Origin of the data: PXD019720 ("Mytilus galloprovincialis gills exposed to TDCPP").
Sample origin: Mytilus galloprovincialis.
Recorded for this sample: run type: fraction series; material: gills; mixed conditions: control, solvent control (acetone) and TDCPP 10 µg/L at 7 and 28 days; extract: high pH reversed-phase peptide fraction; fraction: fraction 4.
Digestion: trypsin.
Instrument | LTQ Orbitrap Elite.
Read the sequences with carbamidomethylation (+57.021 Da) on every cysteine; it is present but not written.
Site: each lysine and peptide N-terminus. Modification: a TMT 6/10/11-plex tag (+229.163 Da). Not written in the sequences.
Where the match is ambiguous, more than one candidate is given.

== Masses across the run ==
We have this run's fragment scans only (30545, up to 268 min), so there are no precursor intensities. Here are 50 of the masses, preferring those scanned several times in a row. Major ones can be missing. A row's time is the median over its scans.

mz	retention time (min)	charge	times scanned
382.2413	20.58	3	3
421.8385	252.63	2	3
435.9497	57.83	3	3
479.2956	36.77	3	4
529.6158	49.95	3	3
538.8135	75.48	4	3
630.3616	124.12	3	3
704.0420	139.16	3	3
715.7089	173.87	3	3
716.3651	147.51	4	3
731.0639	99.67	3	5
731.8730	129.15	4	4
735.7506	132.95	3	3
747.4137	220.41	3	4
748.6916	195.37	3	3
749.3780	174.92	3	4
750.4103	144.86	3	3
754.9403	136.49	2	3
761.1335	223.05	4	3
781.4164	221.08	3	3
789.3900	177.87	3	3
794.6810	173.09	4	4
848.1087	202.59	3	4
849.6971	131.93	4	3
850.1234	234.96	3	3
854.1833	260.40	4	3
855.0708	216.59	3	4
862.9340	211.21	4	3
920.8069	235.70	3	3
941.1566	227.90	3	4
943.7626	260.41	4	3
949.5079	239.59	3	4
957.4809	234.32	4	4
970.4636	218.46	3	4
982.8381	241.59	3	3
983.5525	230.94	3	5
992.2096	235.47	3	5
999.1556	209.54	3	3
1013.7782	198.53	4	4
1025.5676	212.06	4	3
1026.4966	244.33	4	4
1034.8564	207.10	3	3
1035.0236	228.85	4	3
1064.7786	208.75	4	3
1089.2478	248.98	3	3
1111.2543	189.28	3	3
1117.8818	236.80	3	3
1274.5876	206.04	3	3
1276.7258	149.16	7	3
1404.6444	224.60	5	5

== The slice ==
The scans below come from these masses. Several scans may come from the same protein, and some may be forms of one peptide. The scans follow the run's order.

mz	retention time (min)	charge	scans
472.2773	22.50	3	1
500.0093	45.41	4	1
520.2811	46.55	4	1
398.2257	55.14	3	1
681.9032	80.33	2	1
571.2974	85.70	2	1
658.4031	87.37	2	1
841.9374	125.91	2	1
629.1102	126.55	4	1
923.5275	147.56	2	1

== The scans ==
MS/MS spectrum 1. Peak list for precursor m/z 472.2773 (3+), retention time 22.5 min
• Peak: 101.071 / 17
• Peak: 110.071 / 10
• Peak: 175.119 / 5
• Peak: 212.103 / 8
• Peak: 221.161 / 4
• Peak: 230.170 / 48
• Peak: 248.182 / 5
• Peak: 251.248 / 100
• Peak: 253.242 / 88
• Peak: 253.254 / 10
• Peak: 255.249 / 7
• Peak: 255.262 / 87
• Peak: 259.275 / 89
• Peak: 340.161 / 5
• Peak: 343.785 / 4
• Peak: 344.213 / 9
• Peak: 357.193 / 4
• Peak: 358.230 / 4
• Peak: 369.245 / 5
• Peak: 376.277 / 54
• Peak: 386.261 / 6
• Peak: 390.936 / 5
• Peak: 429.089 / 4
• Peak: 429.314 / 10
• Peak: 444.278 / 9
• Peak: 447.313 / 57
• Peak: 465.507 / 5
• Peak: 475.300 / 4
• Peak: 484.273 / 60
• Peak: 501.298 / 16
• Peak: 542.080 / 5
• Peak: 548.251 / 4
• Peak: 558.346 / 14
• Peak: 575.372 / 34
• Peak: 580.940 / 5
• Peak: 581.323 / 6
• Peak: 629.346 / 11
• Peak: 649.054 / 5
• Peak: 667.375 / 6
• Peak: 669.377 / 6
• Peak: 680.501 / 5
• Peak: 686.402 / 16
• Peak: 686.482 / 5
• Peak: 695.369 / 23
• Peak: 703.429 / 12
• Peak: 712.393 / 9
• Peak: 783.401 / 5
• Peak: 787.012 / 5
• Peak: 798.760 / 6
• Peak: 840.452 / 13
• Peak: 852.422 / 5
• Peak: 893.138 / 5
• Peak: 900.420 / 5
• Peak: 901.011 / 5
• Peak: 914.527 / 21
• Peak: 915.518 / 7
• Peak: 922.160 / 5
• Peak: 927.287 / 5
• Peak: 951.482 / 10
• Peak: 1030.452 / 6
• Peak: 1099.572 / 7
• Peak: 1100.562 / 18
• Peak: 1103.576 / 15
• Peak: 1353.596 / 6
Match: RDPNQQAK (prob. 0.99)
Protein: Adaptin ear-binding coat-associated protein 1/2 (MGAL_10B057998, A0A8B6GGL2)
Assigned peaks: immonium Q (101.071), whole tag (230.170), int. PNQ (340.161), y1 (376.277), y2 (447.313), b2-NH3 (484.273), b2 (501.298), y3-NH3 (558.346), y3 (575.372), b3-NH3 (581.323), y4-NH3 (686.402), b4-NH3 (695.369), y4 (703.429), b4 (712.393), b5 (840.452), y6 (914.527), b6-NH3 (951.482)

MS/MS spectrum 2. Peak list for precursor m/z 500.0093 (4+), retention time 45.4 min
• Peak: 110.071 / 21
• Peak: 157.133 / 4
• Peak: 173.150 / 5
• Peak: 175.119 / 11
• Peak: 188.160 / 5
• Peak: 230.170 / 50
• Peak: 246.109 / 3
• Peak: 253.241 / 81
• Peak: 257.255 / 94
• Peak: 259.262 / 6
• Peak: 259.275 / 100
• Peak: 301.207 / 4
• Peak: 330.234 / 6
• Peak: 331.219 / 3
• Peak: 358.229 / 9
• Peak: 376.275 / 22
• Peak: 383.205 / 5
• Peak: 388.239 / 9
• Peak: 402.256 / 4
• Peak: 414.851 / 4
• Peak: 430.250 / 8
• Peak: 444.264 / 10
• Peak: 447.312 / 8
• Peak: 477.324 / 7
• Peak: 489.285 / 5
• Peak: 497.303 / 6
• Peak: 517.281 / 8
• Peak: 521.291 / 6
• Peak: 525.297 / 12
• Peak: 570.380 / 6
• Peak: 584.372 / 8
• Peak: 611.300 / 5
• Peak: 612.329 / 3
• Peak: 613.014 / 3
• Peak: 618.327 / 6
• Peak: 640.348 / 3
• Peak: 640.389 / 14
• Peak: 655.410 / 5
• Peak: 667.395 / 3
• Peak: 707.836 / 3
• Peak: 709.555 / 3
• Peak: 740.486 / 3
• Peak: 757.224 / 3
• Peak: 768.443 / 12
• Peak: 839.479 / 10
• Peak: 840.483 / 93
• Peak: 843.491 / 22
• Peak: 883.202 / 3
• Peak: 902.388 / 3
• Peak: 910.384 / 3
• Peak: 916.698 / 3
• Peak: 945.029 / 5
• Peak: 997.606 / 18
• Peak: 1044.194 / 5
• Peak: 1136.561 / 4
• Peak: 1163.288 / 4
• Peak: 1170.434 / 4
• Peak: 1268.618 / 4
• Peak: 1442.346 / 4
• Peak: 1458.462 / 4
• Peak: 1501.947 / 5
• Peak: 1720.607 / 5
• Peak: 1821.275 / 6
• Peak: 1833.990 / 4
Match: AESTPEMTEHAHAK (prob. 0.90)
Protein: COP9 signalosome complex subunit 1 (MGAL_10B073599, A0A8B6DNR4)
Assigned peaks: immonium H (110.071), whole tag (230.170), b1 (301.207), y1 (376.275), a2 (402.256), b2 (430.250), y2 (447.312), a3 (489.285), b3 (517.281), y3 (584.372), b4 (618.327), y4 (655.410), y8-NH3 (1136.561)

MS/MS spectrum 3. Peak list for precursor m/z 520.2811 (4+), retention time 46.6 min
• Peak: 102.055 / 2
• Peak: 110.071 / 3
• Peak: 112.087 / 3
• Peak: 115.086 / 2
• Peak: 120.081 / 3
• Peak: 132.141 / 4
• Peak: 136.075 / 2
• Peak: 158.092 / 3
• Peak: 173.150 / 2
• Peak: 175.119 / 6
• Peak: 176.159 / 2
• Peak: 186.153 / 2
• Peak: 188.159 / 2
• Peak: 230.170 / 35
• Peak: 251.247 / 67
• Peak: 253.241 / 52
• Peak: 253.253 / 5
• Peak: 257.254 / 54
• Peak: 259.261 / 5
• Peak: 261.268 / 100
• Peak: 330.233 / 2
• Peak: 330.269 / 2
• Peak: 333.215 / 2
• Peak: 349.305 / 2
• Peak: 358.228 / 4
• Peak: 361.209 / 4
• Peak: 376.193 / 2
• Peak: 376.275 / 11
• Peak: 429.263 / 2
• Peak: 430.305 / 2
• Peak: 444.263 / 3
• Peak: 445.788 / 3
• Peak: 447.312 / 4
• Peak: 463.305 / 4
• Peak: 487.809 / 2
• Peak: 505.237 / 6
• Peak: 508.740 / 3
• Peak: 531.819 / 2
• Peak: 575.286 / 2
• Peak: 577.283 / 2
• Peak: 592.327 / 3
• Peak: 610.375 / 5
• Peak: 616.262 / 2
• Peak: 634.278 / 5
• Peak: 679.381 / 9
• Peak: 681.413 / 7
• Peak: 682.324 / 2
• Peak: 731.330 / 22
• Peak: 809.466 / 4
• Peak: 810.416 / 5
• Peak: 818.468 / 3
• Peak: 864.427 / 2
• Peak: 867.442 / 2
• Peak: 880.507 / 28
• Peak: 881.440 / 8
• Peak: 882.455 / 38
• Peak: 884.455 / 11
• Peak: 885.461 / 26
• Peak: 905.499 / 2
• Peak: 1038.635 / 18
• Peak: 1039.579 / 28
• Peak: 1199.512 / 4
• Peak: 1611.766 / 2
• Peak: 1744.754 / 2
Match: KFQAEERPEENSR (prob. 0.90)
Protein: Ras-related protein R-Ras2 (MGAL_10B006939, A0A8B6G4H9)
Assigned peaks: immonium E (102.055), immonium R-NH3 (112.087), immonium F (120.081), y1-NH3 (158.092), y1 (175.119), whole tag (230.170), y3 (376.193), y4 (505.237), y8²⁺ (508.740), b5²⁺ (531.819), y5-H2O (616.262), y5 (634.278), y6 (731.330)

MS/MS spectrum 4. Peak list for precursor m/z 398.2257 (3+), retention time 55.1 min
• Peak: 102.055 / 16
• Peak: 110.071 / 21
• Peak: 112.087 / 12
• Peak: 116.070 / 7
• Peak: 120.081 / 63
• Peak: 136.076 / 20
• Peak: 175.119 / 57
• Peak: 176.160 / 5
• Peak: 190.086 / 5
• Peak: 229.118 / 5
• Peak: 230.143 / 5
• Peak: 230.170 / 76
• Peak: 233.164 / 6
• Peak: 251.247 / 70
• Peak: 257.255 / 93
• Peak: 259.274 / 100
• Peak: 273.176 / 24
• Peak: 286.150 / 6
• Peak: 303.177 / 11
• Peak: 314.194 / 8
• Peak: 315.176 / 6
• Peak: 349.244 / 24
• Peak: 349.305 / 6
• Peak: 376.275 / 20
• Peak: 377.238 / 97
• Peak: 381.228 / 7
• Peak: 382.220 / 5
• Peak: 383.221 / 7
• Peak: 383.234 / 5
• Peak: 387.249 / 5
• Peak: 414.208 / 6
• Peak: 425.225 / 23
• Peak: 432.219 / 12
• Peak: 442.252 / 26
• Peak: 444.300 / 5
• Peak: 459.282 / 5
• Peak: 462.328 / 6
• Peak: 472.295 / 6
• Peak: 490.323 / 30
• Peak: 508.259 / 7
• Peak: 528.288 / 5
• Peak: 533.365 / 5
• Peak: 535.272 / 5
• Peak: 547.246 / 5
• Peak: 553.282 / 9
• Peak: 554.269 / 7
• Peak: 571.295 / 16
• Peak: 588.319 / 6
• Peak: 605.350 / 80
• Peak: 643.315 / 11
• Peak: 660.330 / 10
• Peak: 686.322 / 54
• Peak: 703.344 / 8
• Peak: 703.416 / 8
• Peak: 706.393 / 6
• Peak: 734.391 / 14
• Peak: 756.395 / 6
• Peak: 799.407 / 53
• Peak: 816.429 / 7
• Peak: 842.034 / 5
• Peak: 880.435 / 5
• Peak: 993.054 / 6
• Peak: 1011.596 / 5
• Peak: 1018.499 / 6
Match: FLDEQRR (prob. 0.99)
Protein: Valacyclovir hydrolase (MGAL_10B057129, A0A8B6FH65)
Assigned peaks: immonium E (102.055), immonium R-NH3 (112.087), immonium F (120.081), y1 (175.119), int. LD (229.118), y3²⁺ (230.143), whole tag (230.170), y4-NH3²⁺ (286.150), y2-NH3 (314.194), a1 (349.244), b1 (377.238), int. EQR (414.208), y3-NH3 (442.252), y3 (459.282), a2 (462.328), b2 (490.323), y4-NH3 (571.295), y4 (588.319), b3 (605.350), y5-NH3 (686.322), y5 (703.344), a4 (706.393), b4 (734.391), y6-NH3 (799.407), y6 (816.429)

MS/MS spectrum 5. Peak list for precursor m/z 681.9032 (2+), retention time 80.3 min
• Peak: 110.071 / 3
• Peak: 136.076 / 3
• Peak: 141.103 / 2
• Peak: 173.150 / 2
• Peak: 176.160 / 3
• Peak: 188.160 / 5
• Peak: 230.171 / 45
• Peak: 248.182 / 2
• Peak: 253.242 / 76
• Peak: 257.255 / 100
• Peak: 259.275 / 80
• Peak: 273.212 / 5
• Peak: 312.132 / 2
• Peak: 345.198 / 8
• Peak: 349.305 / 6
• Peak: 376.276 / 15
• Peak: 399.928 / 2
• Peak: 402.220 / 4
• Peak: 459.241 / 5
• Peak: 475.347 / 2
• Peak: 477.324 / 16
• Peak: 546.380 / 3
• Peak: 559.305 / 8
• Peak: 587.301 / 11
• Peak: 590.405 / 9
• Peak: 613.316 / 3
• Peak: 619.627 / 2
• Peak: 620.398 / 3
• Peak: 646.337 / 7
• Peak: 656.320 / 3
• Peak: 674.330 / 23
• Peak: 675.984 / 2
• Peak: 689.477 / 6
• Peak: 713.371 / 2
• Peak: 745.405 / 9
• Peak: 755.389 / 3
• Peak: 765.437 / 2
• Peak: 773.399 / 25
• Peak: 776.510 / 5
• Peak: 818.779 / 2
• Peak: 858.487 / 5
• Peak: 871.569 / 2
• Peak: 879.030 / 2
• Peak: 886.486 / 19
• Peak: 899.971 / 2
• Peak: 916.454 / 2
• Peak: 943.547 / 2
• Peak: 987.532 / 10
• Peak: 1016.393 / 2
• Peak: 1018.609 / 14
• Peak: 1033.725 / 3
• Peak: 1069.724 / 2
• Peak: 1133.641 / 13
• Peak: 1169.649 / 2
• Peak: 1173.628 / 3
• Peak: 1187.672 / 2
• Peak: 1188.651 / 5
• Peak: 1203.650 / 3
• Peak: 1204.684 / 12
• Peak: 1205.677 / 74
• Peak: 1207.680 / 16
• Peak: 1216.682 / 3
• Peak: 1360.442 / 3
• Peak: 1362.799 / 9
Match: DGGQSVLTK (prob. 0.99)
Protein: COP9 signalosome complex subunit 1 (MGAL_10B073599, A0A8B6DNR4)
Assigned peaks: whole tag (230.171), b1 (345.198), y1 (376.276), b2 (402.220), b3 (459.241), y2 (477.324), a4 (559.305), b4 (587.301), y3 (590.405), a5 (646.337), b5-H2O (656.320), b5 (674.330), y4 (689.477), a6 (745.405), b6-H2O (755.389), b6 (773.399), y5 (776.510), a7 (858.487), b7 (886.486), b8 (987.532), y8 (1018.609), precursor (1362.799)

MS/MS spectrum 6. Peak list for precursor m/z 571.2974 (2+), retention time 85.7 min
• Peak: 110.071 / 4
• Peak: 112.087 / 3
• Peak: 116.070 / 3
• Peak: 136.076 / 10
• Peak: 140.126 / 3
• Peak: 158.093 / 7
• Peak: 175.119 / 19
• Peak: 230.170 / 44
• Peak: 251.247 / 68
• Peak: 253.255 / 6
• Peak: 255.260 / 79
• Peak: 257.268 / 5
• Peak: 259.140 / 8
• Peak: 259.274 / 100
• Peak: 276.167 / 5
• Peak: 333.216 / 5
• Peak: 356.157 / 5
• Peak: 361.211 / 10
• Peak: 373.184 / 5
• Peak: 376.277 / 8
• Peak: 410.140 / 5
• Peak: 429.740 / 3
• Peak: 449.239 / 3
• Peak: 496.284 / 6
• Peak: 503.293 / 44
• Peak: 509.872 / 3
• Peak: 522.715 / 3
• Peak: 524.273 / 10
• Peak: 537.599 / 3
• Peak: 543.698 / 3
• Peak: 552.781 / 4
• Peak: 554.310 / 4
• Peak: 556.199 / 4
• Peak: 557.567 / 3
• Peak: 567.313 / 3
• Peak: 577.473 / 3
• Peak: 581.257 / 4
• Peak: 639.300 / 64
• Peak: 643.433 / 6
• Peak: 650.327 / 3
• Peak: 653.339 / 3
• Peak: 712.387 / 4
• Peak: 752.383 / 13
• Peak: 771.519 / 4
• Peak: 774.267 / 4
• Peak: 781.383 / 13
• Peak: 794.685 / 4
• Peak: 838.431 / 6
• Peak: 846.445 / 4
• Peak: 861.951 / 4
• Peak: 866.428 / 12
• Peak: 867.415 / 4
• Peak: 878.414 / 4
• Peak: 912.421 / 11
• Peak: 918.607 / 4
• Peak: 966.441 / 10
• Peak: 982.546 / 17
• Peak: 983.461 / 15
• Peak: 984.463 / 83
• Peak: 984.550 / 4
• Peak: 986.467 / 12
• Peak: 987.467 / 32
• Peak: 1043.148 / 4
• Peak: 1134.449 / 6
Match: MYDLNTR (prob. 0.99)
Protein: Uncharacterized protein (MGAL_10B018132, A0A8B6GAU2)
Assigned peaks: immonium R-NH3 (112.087), immonium Y (136.076), y1-NH3 (158.093), y1 (175.119), whole tag (230.170), y2-NH3 (259.140), y2 (276.167), a1 (333.216), b1 (361.211), y3-NH3 (373.184), a2 (496.284), y4 (503.293), b2 (524.273), b3 (639.300), b4 (752.383), y6 (781.383), a5 (838.431), b5 (866.428)

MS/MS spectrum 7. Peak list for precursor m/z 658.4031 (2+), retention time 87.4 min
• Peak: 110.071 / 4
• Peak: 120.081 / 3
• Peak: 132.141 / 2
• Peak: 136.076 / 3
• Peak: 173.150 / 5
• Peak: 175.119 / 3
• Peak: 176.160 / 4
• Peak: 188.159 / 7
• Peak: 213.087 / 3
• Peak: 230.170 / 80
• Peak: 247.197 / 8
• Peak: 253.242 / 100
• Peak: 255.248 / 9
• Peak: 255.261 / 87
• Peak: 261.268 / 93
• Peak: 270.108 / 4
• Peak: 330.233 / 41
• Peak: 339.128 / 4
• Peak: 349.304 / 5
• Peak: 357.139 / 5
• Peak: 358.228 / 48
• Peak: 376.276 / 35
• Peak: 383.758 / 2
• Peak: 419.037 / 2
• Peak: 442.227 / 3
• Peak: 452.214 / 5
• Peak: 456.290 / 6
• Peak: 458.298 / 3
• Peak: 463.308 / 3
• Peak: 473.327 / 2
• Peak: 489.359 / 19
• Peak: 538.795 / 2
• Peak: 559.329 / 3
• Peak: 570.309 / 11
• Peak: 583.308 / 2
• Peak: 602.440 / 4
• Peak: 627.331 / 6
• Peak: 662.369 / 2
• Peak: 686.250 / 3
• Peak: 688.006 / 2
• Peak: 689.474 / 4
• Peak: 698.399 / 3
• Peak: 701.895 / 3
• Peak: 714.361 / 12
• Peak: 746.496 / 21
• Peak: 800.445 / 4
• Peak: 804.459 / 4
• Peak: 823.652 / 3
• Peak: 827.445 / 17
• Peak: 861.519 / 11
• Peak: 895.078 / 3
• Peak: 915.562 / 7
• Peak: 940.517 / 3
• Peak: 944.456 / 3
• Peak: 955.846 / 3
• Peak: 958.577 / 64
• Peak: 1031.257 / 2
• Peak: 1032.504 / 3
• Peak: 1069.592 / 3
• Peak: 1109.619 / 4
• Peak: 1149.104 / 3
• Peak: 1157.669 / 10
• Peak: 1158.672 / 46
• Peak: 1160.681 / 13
Match: QPDGSIIK (prob. 0.99)
Protein: Uncharacterized protein (MGAL_10B092265B, A0A8B6EPN5)
Assigned peaks: whole tag (230.170), int. PDG (270.108), a1 (330.233), int. PDGS (357.139), b1 (358.228), y1 (376.276), y2 (489.359), b3 (570.309), int. PDGSII (583.308), y3 (602.440), b4 (627.331), y4 (689.474), b5 (714.361), y5 (746.496), b6 (827.445), y6 (861.519), b7 (940.517), y7 (958.577)

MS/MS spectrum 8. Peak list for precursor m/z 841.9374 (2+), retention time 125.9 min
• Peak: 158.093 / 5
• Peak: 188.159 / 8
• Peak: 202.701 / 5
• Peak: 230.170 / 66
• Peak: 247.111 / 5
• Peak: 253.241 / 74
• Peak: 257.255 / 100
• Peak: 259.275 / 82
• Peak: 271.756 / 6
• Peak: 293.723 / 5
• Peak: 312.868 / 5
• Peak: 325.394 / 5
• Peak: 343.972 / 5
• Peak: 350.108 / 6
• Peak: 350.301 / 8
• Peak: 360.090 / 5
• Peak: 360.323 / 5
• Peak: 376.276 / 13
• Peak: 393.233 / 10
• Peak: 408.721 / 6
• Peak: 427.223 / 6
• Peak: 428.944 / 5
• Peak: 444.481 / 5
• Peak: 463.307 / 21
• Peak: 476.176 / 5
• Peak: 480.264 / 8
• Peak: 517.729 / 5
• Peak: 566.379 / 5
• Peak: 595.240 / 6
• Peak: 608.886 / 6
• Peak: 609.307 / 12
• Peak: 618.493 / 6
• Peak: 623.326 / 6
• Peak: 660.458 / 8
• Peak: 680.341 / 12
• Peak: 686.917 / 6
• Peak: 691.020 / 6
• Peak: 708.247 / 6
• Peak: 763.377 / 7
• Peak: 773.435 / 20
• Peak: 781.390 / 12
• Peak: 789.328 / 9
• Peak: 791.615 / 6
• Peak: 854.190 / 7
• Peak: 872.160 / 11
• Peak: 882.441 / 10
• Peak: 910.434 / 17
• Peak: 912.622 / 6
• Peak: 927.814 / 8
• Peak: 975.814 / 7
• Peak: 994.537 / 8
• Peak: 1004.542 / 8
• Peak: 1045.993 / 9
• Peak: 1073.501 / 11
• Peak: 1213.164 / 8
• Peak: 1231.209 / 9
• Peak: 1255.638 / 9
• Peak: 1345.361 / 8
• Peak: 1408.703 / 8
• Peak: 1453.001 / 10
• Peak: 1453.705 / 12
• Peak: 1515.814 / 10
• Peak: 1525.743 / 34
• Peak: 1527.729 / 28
Match: YSEATEYFSK (prob. 0.99)
Protein: Tetratricopeptide repeat protein 29 (MGAL_10B037325, A0A8B6CZ75)
Assigned peaks: whole tag (230.170), y1 (376.276), b1 (393.233), y2 (463.307), b2 (480.264), b3 (609.307), b4 (680.341), b5-H2O (763.377), y4 (773.435), b5 (781.390), a6 (882.441), b6 (910.434), b7 (1073.501)

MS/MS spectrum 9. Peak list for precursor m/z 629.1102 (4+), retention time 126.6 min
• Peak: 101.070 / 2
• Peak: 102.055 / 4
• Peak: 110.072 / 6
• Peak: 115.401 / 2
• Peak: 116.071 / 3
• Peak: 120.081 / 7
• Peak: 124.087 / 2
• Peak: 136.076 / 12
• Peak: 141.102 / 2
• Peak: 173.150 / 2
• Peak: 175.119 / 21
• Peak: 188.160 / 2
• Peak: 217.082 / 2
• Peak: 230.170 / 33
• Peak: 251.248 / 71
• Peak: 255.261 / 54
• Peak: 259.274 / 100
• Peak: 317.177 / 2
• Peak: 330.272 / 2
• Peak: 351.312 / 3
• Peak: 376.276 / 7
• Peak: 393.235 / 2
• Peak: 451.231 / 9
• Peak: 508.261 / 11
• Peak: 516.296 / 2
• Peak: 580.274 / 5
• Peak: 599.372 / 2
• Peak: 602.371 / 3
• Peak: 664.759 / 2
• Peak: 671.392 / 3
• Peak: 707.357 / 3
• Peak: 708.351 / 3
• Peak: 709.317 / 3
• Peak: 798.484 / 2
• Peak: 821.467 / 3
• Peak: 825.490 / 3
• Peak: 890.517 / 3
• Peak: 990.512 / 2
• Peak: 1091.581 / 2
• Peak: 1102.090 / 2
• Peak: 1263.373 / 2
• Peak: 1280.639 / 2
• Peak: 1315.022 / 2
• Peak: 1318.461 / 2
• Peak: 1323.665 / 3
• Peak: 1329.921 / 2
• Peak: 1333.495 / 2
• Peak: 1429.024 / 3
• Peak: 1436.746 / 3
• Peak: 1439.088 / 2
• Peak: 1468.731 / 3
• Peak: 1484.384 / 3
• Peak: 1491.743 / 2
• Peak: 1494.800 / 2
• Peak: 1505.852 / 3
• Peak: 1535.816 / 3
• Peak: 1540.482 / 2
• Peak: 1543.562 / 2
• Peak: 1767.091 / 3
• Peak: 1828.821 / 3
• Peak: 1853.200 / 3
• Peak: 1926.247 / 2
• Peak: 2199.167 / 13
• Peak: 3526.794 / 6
Match: YDKLVIEQKEEFER (prob. 0.99)
Protein: Uncharacterized protein (MGAL_10B018132, A0A8B6GAU2)
Assigned peaks: immonium Q (101.070), immonium E (102.055), immonium F (120.081), immonium Y (136.076), y1 (175.119), whole tag (230.170), b1 (393.235), y3 (451.231), b2 (508.261), y4 (580.274), b9³⁺ (602.371), y5 (709.317), y8 (1323.665), y9 (1436.746), y10 (1535.816)

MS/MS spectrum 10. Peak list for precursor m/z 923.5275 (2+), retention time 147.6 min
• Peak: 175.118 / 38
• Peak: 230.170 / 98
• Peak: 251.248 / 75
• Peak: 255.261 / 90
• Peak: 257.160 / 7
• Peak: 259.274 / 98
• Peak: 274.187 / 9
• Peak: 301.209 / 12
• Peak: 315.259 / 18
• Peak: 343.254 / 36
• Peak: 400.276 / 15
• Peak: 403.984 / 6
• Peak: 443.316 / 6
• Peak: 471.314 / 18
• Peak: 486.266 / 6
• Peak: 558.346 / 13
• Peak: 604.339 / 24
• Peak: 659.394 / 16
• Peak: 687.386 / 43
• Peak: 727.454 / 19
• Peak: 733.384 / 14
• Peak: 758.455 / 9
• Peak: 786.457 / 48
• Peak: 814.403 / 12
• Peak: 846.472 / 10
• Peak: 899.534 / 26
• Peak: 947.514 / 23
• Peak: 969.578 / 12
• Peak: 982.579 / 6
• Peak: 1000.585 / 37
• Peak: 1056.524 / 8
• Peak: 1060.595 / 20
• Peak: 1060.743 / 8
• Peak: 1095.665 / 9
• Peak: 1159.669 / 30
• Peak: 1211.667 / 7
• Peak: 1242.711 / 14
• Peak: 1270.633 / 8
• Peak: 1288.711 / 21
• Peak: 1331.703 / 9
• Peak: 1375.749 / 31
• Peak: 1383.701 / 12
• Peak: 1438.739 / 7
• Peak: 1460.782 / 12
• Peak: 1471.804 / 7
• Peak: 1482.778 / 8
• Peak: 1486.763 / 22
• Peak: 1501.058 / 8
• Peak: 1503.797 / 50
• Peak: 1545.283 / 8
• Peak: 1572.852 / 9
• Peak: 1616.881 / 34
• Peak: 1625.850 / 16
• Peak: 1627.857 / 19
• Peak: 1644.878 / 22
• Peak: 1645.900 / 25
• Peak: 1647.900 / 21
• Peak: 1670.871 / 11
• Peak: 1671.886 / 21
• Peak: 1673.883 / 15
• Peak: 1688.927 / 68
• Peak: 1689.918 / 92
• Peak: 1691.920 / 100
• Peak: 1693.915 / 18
Match: LQSEVITLETQTVR (prob. 0.99)
Protein: Uncharacterized protein (MGAL_10B018132, A0A8B6GAU2)
Assigned peaks: y1 (175.118), whole tag (230.170), y2-NH3 (257.160), y2 (274.187), a1 (315.259), b1 (343.254), a2 (443.316), b2 (471.314), y4-NH3 (486.266), b3 (558.346), y5 (604.339), a4 (659.394), b4 (687.386), y6 (733.384), a5 (758.455), b5 (786.457), y7 (846.472), b6 (899.534), y8 (947.514), b7-H2O (982.579), b7 (1000.585), y9 (1060.595), b8-H2O (1095.665), y10 (1159.669), b9 (1242.711), y11 (1288.711), y12 (1375.749), b11 (1471.804), y13-NH3 (1486.763), y13 (1503.797), b12 (1572.852)

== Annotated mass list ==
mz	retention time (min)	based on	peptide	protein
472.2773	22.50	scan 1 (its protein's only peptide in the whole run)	RDPNQQAK	Adaptin ear-binding coat-associated protein 1/2 (A0A8B6GGL2) (rests on one peptide)
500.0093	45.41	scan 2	AESTPEMTEHAHAK	COP9 signalosome complex subunit 1 (A0A8B6DNR4)
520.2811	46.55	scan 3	KFQAEERPEENSR	Ras-related protein R-Ras2 (A0A8B6G4H9)
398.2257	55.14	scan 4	FLDEQRR	Valacyclovir hydrolase (A0A8B6FH65)
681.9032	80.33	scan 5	DGGQSVLTK	COP9 signalosome complex subunit 1 (A0A8B6DNR4)
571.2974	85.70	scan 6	MYDLNTR	Uncharacterized protein (A0A8B6GAU2)
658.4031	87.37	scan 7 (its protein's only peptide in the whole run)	QPDGSIIK	Uncharacterized protein (A0A8B6EPN5) (rests on one peptide)
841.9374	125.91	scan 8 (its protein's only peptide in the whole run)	YSEATEYFSK	Tetratricopeptide repeat protein 29 (A0A8B6CZ75) (rests on one peptide)
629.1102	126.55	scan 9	YDKLVIEQKEEFER	Uncharacterized protein (A0A8B6GAU2)
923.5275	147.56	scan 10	LQSEVITLETQTVR	Uncharacterized protein (A0A8B6GAU2)

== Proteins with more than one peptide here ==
- Scans 2 and 5: 2 peptides of COP9 signalosome complex subunit 1 (MGAL_10B073599, A0A8B6DNR4). These scans cover residues 231-253 of its 496 residues.
- Scans 6, 9 and 10: 3 peptides of Uncharacterized protein (MGAL_10B018132, A0A8B6GAU2). These scans cover residues 1-7, 154-167 and 388-401 of its 457 residues.